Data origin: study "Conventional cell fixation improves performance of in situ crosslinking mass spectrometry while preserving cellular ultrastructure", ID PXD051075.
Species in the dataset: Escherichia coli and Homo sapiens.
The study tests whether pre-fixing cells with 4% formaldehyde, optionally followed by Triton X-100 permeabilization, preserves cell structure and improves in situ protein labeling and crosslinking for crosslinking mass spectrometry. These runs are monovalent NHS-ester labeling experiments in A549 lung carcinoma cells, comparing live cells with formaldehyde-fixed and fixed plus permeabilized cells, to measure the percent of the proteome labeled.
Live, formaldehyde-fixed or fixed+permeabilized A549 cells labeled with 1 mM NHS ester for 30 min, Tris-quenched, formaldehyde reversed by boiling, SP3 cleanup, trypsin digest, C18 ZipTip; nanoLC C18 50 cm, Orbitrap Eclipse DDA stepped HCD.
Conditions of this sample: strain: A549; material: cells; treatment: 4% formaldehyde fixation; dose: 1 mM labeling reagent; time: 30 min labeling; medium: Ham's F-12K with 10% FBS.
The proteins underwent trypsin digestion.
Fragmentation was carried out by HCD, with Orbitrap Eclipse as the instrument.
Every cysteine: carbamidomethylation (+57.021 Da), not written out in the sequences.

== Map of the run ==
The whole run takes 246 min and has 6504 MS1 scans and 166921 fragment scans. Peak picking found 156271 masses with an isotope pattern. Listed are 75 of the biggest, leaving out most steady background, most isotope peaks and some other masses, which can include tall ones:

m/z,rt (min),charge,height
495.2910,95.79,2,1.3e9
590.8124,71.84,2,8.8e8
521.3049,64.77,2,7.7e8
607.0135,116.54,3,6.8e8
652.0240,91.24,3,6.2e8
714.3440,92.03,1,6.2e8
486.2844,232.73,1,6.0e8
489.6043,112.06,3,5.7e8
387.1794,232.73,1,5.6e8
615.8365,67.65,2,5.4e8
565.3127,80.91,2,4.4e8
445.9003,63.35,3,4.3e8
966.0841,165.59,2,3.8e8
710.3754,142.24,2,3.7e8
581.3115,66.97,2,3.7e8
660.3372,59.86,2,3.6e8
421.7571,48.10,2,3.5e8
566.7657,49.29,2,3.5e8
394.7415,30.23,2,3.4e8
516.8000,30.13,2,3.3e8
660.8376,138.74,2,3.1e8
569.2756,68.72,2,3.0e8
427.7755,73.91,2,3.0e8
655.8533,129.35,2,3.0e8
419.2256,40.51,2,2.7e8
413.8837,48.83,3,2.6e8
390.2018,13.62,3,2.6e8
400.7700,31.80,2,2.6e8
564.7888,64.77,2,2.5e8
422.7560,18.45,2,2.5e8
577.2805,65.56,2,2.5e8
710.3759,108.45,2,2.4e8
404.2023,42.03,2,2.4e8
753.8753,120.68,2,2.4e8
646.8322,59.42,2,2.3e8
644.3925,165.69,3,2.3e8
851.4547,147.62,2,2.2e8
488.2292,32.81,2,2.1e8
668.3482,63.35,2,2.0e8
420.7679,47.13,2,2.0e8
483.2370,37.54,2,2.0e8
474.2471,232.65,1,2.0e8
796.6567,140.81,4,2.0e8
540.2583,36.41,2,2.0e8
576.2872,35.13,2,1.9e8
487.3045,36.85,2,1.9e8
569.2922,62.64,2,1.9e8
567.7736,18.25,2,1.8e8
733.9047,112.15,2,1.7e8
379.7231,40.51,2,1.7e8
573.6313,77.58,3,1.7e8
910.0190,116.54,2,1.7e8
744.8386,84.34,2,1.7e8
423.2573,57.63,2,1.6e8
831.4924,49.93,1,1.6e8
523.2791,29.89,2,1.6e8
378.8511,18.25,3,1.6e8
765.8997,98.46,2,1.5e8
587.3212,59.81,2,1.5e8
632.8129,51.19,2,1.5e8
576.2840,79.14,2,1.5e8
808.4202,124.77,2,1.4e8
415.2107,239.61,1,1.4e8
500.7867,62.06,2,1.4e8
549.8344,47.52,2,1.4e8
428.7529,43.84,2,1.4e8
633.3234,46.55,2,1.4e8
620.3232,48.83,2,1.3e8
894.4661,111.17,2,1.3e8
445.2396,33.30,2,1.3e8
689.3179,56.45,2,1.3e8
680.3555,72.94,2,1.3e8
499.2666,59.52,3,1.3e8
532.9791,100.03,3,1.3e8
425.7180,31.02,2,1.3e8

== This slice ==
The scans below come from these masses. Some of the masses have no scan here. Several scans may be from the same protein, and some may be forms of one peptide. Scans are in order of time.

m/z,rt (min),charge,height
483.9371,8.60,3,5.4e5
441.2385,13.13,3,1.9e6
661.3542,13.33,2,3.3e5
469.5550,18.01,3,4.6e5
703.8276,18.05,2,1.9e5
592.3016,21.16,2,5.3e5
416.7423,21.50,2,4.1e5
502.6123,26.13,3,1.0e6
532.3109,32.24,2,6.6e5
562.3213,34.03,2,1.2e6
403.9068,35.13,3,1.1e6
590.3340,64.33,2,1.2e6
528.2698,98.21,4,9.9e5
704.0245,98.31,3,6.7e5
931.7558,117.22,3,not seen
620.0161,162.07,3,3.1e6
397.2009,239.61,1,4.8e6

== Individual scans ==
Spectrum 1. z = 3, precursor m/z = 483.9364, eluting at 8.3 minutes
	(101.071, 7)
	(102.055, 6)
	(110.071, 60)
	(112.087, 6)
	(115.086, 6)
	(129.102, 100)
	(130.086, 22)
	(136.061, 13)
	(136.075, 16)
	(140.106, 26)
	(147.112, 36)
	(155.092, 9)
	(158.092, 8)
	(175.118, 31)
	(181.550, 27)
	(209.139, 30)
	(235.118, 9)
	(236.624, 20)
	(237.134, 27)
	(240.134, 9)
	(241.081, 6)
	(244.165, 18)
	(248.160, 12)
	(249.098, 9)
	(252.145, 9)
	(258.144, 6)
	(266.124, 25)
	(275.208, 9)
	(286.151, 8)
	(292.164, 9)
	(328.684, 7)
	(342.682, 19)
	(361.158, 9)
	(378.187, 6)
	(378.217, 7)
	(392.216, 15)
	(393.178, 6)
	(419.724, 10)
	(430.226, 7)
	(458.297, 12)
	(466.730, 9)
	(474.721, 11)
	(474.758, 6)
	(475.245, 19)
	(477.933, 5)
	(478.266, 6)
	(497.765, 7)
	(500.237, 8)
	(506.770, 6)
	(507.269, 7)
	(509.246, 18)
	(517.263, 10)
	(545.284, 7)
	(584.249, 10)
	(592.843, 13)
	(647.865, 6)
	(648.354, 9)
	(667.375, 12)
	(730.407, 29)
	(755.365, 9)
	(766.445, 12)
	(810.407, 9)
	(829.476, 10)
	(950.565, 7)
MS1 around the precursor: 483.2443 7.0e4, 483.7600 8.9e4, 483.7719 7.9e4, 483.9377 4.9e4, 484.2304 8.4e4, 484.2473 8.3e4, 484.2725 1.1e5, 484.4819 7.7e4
What it could be:
#1 HQPHK[+56.0262]VTQYKK (fairly confident)
Protein: Large ribosomal subunit protein eL42 (RPL36A, P83881) (or a close relative)
Ion assignments:
  129.102 y1-H2O+
  110.071 immonium H
  147.112 y1+
  266.124 b2+
  130.086 y1-NH3+
  342.682 b5++
  136.075 immonium Y
  392.216 b6++
  592.843 y9++
  667.375 y5+
  766.445 y6+
  648.354 y10-NH3++
  249.098 b2-NH3+
  275.208 y2+
  500.237 b4+
  497.765 b8-H2O++
  507.269 b8++ isotope
  101.071 immonium Q
  950.565 y7+
  393.178 int. TQY
  647.865 y10-H2O++
  478.266 parent-NH3+++
  506.770 b8++
  477.933 parent-H2O+++

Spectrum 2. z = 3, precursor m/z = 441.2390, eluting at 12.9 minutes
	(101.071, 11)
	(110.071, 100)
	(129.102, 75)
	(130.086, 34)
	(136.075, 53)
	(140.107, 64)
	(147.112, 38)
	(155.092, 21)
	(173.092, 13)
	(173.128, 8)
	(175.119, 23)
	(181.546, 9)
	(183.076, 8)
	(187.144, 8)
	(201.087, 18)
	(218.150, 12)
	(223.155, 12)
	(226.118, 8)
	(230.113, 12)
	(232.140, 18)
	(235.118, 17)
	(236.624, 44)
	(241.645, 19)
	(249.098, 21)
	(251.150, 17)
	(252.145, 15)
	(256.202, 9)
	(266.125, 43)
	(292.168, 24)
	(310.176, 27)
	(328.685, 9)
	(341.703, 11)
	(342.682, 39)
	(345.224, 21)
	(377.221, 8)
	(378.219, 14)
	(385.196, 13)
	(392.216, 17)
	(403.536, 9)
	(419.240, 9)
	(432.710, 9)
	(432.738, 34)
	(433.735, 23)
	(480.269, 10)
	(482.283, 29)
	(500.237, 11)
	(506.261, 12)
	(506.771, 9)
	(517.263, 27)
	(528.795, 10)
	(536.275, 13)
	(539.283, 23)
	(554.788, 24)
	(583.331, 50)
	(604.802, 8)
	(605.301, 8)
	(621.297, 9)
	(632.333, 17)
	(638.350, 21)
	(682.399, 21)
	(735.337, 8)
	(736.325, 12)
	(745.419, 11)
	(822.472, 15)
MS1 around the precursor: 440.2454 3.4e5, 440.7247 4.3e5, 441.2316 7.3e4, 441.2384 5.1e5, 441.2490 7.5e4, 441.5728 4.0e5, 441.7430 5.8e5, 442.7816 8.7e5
Compared with scan 1, the neutral mass is about 128.09 Da lighter. Recurring here: scan 1's b2+, b4+, b5++, b6++, b8++ and y1+. Shifted by that mass, divided by the ion's charge: scan 1's y5+ to 539.283 (y4+ here), y6+ to 638.350 (y5+ here), y7+ to 822.472 (y6+ here), y9++ to 528.795 (y8++ here).
What it could be:
#1 HQPHK[+56.0262]VTQYK (fairly confident)
Protein: Large ribosomal subunit protein eL42 (RPL36A, P83881) (or a close relative)
Ion assignments:
  110.071 immonium H
  129.102 y1-H2O+
  136.075 immonium Y
  266.125 b2+
  342.682 b5++
  147.112 y1+
  130.086 y1-NH3+
  310.176 y2+
  433.735 b7-H2O++
  539.283 y4+
  638.350 y5+
  249.098 b2-NH3+
  392.216 b6++
  822.472 y6+
  101.071 immonium Q
  500.237 b4+
  480.269 y7++
  528.795 y8++
  506.771 b8++
  419.240 int. PHK[+56.0262]

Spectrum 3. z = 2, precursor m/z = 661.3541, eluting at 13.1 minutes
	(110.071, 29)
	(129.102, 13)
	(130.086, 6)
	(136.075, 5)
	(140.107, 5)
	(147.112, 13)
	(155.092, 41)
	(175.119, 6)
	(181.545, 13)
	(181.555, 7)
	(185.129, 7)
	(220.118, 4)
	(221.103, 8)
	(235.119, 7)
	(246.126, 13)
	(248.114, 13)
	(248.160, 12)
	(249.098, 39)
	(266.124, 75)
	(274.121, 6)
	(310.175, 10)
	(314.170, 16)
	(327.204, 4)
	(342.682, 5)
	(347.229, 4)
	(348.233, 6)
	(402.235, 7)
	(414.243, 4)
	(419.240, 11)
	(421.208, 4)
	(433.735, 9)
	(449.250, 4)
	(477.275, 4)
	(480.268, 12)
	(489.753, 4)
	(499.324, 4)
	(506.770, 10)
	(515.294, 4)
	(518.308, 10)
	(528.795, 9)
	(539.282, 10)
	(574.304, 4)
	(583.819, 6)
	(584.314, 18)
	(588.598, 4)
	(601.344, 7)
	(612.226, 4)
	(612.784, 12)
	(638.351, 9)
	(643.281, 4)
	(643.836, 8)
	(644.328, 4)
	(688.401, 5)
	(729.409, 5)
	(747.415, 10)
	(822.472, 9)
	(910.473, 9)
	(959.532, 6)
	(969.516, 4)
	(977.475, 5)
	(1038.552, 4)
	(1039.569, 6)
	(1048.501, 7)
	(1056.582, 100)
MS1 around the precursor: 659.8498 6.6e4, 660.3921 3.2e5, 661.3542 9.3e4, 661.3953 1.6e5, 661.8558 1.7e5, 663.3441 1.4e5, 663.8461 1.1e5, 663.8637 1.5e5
The same neutral mass as scan 2, at another charge and at about the same time. Recurring here: that scan's b8++, y1+, y2+, y4+, y5+, y6+, y7++ and y8++.
What it could be:
#1 HQPHK[+56.0262]VTQYK (fairly confident)
Protein: Large ribosomal subunit protein eL42 (RPL36A, P83881) (or a close relative)
Ion assignments:
  1056.582 y8+
  266.124 b2+
  249.098 b2-NH3+
  110.071 immonium H
  584.314 y9-NH3++
  248.114 b2-H2O+
  147.112 y1+
  129.102 y1-H2O+
  480.268 y7++
  419.240 int. PHK[+56.0262]
  506.770 b8++
  539.282 y4+
  310.175 y2+
  747.415 int. PHK[+56.0262]VTQ
  518.308 int. PHK[+56.0262]V
  433.735 b7-H2O++
  638.351 y5+
  822.472 y6+
  528.795 y8++
  235.119 int. PH
  130.086 y1-NH3+
  583.819 y9-H2O++
  959.532 y7+
  342.682 b5++
  136.075 immonium Y
  421.208 y3-NH3+

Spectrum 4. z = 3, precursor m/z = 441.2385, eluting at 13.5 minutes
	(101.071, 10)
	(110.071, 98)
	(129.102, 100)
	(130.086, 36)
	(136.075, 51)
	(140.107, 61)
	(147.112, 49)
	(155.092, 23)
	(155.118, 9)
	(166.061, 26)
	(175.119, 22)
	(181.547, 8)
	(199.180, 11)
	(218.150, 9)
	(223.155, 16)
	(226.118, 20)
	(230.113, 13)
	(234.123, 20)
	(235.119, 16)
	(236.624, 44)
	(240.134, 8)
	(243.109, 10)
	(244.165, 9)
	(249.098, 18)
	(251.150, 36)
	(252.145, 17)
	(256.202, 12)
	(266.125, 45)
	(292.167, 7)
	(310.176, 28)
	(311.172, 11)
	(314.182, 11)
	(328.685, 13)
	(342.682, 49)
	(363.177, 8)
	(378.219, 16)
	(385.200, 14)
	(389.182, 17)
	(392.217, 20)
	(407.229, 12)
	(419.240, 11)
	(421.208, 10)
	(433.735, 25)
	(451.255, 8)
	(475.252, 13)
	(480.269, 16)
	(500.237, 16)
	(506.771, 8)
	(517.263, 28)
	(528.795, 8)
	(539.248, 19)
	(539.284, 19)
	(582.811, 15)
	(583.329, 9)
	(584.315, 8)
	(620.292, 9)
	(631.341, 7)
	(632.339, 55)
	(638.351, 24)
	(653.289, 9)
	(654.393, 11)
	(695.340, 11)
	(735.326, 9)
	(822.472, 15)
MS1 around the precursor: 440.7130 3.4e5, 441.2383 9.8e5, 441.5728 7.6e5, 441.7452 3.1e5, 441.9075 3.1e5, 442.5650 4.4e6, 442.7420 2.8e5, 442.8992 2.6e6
Same neutral mass as scan 3, in a different charge state and at about the same time. Shared peaks include scan 3's b8++, y1+, y2+, y4+, y5+, y6+, y7++ and y8++.
What it could be:
#1 HQPHK[+56.0262]VTQYK (fairly confident)
Protein: Large ribosomal subunit protein eL42 (RPL36A, P83881) (or a close relative)
Ion assignments:
  129.102 y1-H2O+
  110.071 immonium H
  136.075 immonium Y
  147.112 y1+
  342.682 b5++
  266.125 b2+
  130.086 y1-NH3+
  310.176 y2+
  433.735 b7-H2O++
  638.351 y5+
  392.217 b6++
  226.118 int. QP
  539.284 y4+
  249.098 b2-NH3+
  500.237 b4+
  235.119 int. PH
  480.269 y7++
  822.472 y6+
  230.113 int. TQ
  419.240 int. PHK[+56.0262]
  421.208 y3-NH3+
  101.071 immonium Q
  363.177 b3+
  584.315 y9-NH3++
  506.771 b8++
  528.795 y8++
  292.167 y2-H2O+

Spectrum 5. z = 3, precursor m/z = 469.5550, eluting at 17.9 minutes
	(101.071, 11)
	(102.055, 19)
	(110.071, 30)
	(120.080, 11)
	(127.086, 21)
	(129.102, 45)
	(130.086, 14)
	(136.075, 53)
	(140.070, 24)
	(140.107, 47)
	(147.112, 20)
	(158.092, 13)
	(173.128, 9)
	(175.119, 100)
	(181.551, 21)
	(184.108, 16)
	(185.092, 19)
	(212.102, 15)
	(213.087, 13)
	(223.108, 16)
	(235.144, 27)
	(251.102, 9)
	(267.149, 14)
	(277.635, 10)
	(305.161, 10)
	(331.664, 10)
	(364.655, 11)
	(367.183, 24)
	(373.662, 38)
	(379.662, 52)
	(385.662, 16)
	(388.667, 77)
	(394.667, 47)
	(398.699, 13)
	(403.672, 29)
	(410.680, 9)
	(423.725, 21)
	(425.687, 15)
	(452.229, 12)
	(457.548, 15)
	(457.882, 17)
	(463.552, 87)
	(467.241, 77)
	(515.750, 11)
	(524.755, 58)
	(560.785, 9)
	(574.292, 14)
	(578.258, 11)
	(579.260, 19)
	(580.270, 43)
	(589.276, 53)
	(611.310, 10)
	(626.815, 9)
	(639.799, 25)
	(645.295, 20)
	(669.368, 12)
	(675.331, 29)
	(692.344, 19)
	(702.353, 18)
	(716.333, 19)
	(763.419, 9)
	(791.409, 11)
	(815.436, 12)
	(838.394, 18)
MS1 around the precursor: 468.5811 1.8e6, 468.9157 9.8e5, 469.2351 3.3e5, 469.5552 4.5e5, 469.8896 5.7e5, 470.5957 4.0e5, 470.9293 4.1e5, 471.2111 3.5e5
What it could be:
#1 QTEDSLASERDR (confident)
Protein: Kinectin (KTN1, Q86UP2)
Ion assignments:
  175.119 y1+
  463.552 parent-H2O+++
  467.241 y8++
  524.755 y9++
  589.276 y10++
  580.270 y10-H2O++
  639.799 y11++
  367.183 y6++
  423.725 y7++
  645.295 y5-NH3+
  716.333 y6-NH3+
  102.055 immonium E
  212.102 b2-H2O+
  158.092 y1-NH3+
  213.087 b2-NH3+
  515.750 y9-H2O++
  101.071 a1+
  331.664 y5++

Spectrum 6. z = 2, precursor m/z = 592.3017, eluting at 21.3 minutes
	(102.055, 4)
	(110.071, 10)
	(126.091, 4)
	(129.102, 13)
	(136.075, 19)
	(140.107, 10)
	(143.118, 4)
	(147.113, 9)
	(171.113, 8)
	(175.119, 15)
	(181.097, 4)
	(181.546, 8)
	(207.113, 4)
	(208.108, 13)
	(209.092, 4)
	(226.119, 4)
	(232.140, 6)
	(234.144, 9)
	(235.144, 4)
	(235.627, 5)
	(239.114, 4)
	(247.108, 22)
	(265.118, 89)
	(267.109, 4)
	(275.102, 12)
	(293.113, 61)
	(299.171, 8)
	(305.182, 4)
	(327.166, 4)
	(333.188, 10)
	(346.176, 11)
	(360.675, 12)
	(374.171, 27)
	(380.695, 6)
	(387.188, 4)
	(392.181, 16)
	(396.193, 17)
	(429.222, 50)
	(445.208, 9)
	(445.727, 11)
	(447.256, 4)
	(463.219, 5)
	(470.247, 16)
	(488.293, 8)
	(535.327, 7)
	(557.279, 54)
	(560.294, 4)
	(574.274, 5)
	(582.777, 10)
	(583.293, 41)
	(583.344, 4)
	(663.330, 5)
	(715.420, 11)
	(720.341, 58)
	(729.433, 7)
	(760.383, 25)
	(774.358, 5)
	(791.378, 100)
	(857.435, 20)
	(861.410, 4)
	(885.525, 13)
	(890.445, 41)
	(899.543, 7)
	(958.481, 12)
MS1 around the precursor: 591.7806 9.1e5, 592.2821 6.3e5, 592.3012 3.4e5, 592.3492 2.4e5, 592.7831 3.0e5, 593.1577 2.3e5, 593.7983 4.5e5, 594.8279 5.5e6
What it could be:
#1 QPTPPSEAAASK (confident)
Protein: Kinectin (KTN1, Q86UP2)
Ion assignments:
  429.222 y9++
  583.293 parent-H2O++
  760.383 y8+
  857.435 y9+
  208.108 b2-H2O+
  129.102 y1-H2O+
  958.481 y10+
  234.144 y2+
  147.113 y1+
  299.171 a3+
  380.695 y8++
  663.330 y7+
  305.182 y3+
  226.119 b2+
  447.256 y5+
  327.166 b3+
  102.055 immonium E
  861.410 b9-H2O+
  209.092 b2-NH3+
Probably co-isolated: EYVAYSHTGR, charge 2, m/z 591.78; its peaks: y1+ 175.119, y2+ 232.140, b2+ 293.113, y3+ 333.188, b3+ 392.181, b4+ 463.219, y4+ 470.247, y5+ 557.279, y6+ 720.341, y7+ 791.378, y8+ 890.445

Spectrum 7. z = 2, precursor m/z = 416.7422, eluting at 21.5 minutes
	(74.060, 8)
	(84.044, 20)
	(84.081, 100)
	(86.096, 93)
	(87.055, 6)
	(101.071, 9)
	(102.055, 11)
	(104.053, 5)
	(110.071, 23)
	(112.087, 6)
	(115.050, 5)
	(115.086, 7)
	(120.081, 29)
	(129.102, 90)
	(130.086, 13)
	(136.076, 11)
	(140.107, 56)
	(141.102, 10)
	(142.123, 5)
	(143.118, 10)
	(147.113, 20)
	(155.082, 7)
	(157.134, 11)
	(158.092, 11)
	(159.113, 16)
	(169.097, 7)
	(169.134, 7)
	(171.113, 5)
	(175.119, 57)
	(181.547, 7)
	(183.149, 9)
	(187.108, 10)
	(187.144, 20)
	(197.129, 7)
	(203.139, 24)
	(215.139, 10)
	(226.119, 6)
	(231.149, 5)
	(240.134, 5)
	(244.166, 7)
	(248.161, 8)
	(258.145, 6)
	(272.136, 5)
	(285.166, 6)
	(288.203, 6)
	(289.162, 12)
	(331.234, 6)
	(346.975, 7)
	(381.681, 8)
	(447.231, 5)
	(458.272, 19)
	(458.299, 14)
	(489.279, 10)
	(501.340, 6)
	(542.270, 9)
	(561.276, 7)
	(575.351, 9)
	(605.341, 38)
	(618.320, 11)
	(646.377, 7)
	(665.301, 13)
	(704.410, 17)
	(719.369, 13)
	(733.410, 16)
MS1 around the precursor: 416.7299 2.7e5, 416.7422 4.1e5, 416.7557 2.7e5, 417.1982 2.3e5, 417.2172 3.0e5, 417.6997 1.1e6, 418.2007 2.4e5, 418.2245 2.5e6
What it could be:
#1 VSTSPLTK (fairly confident)
Protein: Thioredoxin-related transmembrane protein 2 (TMX2, Q9Y320)
Ion assignments:
  84.081 immonium K-NH3
  86.096 immonium L/I
  129.102 y1-H2O+
  147.113 y1+
  733.410 y7+
  159.113 a2+
  458.299 y4+
  130.086 y1-NH3+
  187.108 b2+
  248.161 y2+
  74.060 immonium T
  646.377 y6+
  169.097 b2-H2O+

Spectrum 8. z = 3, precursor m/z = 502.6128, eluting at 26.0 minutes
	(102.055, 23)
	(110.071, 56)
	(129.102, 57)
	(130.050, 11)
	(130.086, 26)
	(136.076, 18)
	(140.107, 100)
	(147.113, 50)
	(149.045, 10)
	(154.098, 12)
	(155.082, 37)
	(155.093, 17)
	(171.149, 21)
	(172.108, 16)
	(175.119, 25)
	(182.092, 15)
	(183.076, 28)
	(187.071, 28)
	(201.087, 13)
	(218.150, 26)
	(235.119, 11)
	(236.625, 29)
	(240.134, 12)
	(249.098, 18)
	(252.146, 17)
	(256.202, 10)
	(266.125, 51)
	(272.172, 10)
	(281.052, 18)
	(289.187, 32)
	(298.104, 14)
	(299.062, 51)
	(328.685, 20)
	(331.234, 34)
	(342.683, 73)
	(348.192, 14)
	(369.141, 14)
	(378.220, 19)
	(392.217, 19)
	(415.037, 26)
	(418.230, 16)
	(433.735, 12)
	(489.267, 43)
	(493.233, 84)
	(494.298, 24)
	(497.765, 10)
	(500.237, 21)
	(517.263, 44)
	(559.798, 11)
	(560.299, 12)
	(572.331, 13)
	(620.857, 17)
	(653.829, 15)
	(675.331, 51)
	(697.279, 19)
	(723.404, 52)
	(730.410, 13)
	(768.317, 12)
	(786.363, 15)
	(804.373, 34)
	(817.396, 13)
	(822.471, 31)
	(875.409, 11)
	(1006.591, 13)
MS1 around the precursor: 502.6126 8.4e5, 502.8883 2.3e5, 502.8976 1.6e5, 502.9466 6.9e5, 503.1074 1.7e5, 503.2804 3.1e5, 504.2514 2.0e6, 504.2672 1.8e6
Relative to scan 1, this peptide measures about 56.03 Da heavier. Shared peaks include scan 1's b2+, b4+, b5++, b6++ and y1+. Shifted by that mass, divided by the ion's charge: scan 1's y2+ to 331.234, y5+ to 723.404, y6+ to 822.471, y7+ to 1006.591, y9++ to 620.857.
What it could be:
#1 HQPHK[+56.0262]VTQYK[+56.0262]K (fairly confident)
Protein: Large ribosomal subunit protein eL42 (RPL36A, P83881) (or a close relative)
Ion assignments:
  342.683 b5++
  129.102 y1-H2O+
  110.071 immonium H
  723.404 y5+
  266.125 b2+
  147.113 y1+
  331.234 y2+
  822.471 y6+
  130.086 y1-NH3+
  494.298 y3+
  500.237 b4+
  392.217 b6++
  136.076 immonium Y
  249.098 b2-NH3+
  620.857 y9++
  182.092 b3++
  1006.591 y7+
  572.331 y8++
  433.735 b7-H2O++
  497.765 b8-H2O++

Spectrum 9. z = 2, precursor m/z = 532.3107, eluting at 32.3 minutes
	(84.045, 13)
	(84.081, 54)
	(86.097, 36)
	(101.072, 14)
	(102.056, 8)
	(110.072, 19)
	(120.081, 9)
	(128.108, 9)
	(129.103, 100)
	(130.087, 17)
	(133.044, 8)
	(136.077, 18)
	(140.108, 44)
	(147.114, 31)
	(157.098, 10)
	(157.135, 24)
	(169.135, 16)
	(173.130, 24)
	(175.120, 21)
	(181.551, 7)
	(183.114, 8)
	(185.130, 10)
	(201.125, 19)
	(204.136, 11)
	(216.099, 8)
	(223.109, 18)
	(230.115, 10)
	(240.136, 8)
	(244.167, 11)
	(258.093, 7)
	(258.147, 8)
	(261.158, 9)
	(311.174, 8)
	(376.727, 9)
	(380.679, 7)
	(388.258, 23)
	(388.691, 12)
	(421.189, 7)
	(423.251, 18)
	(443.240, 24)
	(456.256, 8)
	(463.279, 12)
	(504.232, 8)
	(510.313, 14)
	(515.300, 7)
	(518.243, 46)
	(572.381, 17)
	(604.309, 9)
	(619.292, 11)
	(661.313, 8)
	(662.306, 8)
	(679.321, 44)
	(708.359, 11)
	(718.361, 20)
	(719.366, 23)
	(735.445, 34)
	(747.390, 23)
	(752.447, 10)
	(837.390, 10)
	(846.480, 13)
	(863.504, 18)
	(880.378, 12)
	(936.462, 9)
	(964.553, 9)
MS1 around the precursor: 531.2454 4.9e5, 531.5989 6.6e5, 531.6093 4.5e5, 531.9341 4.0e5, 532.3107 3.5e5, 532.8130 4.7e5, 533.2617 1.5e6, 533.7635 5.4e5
What it could be:
#1 VTQYK[+56.0262]K[+56.0262]GK (fairly confident)
Protein: Large ribosomal subunit protein eL42 (RPL36A, P83881) (or a close relative)
Ion assignments:
  129.103 y1-H2O+
  84.081 immonium K-NH3
  735.445 y5+
  147.114 y1+
  173.130 a2+
  388.258 y3+
  201.125 b2+
  136.077 immonium Y
  863.504 y6+
  130.087 y1-NH3+
  572.381 y4+
  101.072 immonium Q
  846.480 y6-NH3+
  84.045 immonium Q-NH3
  204.136 y2+
  964.553 y7+
  311.174 b3-H2O+
  183.114 b2-H2O+

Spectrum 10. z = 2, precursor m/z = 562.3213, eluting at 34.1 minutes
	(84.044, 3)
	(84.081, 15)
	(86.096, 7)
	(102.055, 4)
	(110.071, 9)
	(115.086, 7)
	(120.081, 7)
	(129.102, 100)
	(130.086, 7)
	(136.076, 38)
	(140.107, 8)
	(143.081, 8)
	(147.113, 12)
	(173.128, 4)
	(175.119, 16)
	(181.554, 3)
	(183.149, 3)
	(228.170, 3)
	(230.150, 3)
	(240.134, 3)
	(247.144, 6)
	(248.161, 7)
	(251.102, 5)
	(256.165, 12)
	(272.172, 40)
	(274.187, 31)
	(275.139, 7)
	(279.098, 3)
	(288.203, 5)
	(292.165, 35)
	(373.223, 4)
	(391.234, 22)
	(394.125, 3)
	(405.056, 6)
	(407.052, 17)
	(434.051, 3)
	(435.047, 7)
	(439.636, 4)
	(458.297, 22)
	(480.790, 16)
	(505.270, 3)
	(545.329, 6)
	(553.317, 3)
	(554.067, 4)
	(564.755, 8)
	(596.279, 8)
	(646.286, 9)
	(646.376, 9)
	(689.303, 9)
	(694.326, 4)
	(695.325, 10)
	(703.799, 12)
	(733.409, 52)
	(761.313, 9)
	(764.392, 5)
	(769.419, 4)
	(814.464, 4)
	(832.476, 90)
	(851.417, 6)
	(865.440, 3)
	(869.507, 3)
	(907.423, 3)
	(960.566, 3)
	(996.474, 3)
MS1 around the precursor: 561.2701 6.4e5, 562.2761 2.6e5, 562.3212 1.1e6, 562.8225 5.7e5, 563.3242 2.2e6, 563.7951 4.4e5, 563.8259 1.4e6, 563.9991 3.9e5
Compared with scan 7, the neutral mass is about 291.16 Da heavier. Recurring here: that scan's y1+, y2+, y4+, y6+ and y7+.
What it could be:
#1 YKVSTSPLTK (confident)
Protein: Thioredoxin-related transmembrane protein 2 (TMX2, Q9Y320)
Ion assignments:
  129.102 y1-H2O+
  832.476 y8+
  733.409 y7+
  136.076 immonium Y
  292.165 b2+
  458.297 y4+
  391.234 b3+
  480.790 y9++
  84.081 immonium K-NH3
  147.113 y1+
  646.376 y6+
  86.096 immonium L/I
  275.139 b2-NH3+
  130.086 y1-NH3+
  248.161 y2+
  545.329 y5+
  373.223 b3-H2O+
  814.464 y8-H2O+
  230.150 y2-H2O+
  553.317 parent-H2O++
  960.566 y9+
  228.170 int. KV

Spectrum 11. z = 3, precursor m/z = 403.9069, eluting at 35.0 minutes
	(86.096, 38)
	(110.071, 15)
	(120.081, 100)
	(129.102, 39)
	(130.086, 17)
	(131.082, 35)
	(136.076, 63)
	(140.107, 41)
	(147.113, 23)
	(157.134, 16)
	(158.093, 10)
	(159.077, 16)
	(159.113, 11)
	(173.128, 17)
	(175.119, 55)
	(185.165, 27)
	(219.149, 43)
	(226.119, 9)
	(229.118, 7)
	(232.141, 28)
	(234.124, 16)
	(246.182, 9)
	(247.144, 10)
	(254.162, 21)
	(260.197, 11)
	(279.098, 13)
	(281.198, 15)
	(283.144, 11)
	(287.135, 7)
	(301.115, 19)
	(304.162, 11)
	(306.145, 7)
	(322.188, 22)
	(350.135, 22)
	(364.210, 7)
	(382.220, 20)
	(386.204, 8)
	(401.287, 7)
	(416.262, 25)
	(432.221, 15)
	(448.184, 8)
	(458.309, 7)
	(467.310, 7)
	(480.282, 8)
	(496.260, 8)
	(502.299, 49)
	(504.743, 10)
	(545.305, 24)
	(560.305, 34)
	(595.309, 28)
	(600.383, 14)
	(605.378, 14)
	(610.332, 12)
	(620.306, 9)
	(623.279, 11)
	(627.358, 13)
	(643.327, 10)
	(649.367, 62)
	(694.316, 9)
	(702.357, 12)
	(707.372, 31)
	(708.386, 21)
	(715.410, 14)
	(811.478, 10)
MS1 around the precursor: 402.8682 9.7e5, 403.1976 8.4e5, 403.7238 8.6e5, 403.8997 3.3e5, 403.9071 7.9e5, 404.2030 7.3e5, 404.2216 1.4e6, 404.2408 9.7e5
What it could be:
#1 RPQIDK[+56.0262]K[+56.0262]GR (fairly confident)
Protein: Thioredoxin-related transmembrane protein 2 (TMX2, Q9Y320)
Ion assignments:
  175.119 y1+
  86.096 immonium L/I
  232.141 y2+
  416.262 y3+
  254.162 b2+
  382.220 b3+
  715.410 y5+
  600.383 y4+
  610.332 b5+
  158.093 y1-NH3+
  364.210 b3-H2O+

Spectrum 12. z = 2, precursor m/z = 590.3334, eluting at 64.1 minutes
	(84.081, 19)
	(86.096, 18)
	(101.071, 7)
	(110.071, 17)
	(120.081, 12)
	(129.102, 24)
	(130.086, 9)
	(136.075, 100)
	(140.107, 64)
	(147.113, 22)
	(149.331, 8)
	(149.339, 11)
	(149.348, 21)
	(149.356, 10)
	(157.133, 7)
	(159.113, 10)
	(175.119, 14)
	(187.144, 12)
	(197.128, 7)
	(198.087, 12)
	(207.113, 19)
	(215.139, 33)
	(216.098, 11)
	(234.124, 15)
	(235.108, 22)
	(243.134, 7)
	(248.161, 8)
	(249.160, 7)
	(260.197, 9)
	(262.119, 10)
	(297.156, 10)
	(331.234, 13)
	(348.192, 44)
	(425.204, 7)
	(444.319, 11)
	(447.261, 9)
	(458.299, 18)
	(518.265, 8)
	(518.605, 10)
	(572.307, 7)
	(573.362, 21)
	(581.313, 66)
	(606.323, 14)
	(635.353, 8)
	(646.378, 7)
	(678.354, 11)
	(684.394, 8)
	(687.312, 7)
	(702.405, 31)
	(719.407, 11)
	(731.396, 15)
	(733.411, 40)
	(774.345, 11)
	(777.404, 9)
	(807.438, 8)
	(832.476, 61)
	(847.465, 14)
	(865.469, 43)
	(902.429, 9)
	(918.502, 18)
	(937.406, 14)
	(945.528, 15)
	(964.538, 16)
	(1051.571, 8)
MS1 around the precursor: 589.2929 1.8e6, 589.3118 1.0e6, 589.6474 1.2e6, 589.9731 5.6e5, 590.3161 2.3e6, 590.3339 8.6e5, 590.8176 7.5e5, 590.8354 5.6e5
Relative to scan 10, this peptide measures about 56.02 Da heavier. Shared peaks include scan 10's y1+, y2+, y4+, y6+, y7+ and y8+. Shifted by that mass: scan 10's b2+ to 348.192, b3+ to 447.261.
What it could be:
#1 YK[+56.0262]VSTSPLTK (fairly confident)
Protein: Thioredoxin-related transmembrane protein 2 (TMX2, Q9Y320)
Ion assignments:
  136.075 immonium Y
  832.476 y8+
  348.192 b2+
  733.411 y7+
  129.102 y1-H2O+
  147.113 y1+
  84.081 immonium K-NH3
  458.299 y4+
  86.096 immonium L/I
  447.261 b3+
  130.086 y1-NH3+
  248.161 y2+
  646.378 y6+

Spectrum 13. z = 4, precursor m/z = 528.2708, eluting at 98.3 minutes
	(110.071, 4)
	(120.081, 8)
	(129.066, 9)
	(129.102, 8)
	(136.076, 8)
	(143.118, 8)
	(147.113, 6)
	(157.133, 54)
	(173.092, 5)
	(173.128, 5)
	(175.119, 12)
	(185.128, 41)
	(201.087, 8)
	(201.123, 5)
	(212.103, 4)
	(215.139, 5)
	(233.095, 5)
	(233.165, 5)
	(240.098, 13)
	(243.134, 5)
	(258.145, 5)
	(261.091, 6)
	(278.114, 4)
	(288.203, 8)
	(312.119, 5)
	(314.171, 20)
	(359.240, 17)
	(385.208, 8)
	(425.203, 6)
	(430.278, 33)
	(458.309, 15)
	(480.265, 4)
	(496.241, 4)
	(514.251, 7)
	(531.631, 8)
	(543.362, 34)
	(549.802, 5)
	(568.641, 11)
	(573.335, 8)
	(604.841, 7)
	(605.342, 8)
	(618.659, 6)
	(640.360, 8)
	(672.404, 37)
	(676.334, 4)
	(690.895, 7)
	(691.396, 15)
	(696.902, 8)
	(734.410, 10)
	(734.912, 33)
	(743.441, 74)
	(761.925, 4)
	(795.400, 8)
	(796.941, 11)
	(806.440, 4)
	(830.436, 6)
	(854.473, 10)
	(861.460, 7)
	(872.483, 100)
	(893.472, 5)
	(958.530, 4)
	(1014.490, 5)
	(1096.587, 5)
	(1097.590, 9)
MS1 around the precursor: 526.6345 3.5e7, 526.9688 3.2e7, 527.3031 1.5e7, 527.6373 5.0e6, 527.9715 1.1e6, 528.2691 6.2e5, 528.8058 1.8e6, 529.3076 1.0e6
What it could be:
#1 EQMEAEIAHLKQEN[+0.9840]GILR (fairly confident)
Protein: Kinectin (KTN1, Q86UP2)
Ion assignments:
  458.309 y4+
  240.098 b2-H2O+
  175.119 y1+
  796.941 y14++
  288.203 y2+
  531.631 y14+++
  573.335 y5+
  696.902 y12++
  605.342 y10++ isotope
  640.360 y11++
  604.841 y10++
  861.460 y15++
  830.436 y7+
  110.071 immonium H
  958.530 y8+

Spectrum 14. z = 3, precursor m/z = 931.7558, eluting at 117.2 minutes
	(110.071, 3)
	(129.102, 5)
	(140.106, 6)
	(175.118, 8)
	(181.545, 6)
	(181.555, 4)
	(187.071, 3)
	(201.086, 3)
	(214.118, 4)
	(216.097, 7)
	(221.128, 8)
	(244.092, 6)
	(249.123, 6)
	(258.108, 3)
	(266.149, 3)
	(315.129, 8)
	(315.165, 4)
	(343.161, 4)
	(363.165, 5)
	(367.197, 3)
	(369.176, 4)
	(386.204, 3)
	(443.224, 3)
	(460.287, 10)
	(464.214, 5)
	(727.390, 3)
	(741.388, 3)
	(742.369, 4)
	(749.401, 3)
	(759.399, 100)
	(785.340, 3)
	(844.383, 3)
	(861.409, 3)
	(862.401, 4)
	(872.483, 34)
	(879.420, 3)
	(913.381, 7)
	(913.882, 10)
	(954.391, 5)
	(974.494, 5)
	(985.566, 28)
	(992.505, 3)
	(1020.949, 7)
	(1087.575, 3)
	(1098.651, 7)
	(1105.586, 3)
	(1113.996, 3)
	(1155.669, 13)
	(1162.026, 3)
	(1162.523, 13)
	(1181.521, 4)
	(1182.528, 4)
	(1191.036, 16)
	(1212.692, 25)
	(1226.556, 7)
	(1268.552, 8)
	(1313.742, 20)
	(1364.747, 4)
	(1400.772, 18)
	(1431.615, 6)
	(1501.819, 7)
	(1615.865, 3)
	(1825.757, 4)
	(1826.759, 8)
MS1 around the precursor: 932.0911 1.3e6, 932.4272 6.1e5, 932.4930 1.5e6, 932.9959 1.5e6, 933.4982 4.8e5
What it could be:
#1 VGGEAGPSVTLPCHYSGAVTSMCWNR (fairly confident)
Protein: Hepatitis A virus cellular receptor 1 (HAVCR1, Q96D42)
Ion assignments:
  913.882 y15++ isotope
  1826.759 y15+ isotope
  1268.552 y11+
  175.118 y1+
  913.381 y15++
  1431.615 y12+
  954.391 y7+
  129.102 a2+
  1825.757 y15+
  1182.528 y10+ isotope
  1181.521 y10+
  343.161 b4+
  315.165 a4+
  214.118 b3+
  1162.026 y20++
  110.071 immonium H

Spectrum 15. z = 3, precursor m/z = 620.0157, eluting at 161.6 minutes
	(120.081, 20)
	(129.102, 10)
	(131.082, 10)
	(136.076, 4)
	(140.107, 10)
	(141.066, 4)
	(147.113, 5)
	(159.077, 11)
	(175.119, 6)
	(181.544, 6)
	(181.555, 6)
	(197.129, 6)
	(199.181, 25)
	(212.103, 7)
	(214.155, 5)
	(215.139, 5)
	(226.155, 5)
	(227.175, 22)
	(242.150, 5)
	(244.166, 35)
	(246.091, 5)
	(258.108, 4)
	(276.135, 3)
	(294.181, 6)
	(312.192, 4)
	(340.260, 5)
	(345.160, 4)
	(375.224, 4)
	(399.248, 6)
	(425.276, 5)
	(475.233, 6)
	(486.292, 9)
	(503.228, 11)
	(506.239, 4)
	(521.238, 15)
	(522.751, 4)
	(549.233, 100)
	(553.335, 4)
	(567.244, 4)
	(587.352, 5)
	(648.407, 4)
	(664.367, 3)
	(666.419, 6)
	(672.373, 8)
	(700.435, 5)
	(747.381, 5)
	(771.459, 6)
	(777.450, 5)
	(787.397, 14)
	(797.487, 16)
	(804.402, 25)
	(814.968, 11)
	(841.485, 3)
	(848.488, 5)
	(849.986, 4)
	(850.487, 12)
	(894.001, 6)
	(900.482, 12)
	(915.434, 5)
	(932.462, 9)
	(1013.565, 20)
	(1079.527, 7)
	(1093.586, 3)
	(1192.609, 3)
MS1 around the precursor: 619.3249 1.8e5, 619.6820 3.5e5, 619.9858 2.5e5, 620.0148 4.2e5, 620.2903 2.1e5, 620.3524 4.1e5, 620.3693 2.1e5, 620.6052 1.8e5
What it could be:
#1 QLPTLILFQGGK[+56.0262]EAMR (fairly confident)
Protein: Thioredoxin-related transmembrane protein 2 (TMX2, Q9Y320)
Ion assignments:
  804.402 y7+
  120.081 immonium F
  932.462 y8+
  1079.527 y9+
  175.119 y1+
  666.419 b6+
  214.155 a2+
  915.434 y8-NH3+
  242.150 b2+
  747.381 y6+
  506.239 y4+
  648.407 b6-H2O+
  553.335 b5+
  1192.609 y10+

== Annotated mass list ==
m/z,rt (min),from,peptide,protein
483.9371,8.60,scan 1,HQPHK[+56.0262]VTQYKK,RPL36A (or a close relative)
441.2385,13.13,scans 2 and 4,HQPHK[+56.0262]VTQYK,RPL36A (or a close relative)
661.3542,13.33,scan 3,HQPHK[+56.0262]VTQYK,RPL36A (or a close relative)
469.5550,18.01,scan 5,QTEDSLASERDR,KTN1
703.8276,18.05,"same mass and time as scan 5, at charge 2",QTEDSLASERDR,KTN1
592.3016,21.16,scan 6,QPTPPSEAAASK,KTN1
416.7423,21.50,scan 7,VSTSPLTK,TMX2
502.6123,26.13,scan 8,HQPHK[+56.0262]VTQYK[+56.0262]K,RPL36A (or a close relative)
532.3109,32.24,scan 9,VTQYK[+56.0262]K[+56.0262]GK,RPL36A (or a close relative)
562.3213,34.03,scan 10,YKVSTSPLTK,TMX2
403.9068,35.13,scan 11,RPQIDK[+56.0262]K[+56.0262]GR,TMX2
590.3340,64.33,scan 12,YK[+56.0262]VSTSPLTK,TMX2
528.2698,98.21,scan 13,EQMEAEIAHLKQEN[+0.9840]GILR,KTN1
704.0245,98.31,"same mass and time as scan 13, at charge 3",EQMEAEIAHLKQEN[+0.9840]GILR,KTN1
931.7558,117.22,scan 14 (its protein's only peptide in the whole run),VGGEAGPSVTLPCHYSGAVTSMCWNR,HAVCR1 (rests on one peptide)
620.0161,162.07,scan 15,QLPTLILFQGGK[+56.0262]EAMR,TMX2
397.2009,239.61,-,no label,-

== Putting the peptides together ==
- Scans 1, 2, 3, 4, 8 and 9: 3 peptides of Large ribosomal subunit protein eL42 (RPL36A, P83881). These scans cover residues 18-30 of its 106 residues. Each could also come from a close relative.
- Scans 5, 6 and 13: 3 peptides of Kinectin (KTN1, Q86UP2). These scans cover residues 151-162, 413-430 and 618-629 of its 1357 residues.
- Scans 7, 10, 11, 12 and 15: 4 peptides of Thioredoxin-related transmembrane protein 2 (TMX2, Q9Y320). These scans cover residues 206-240 of its 296 residues.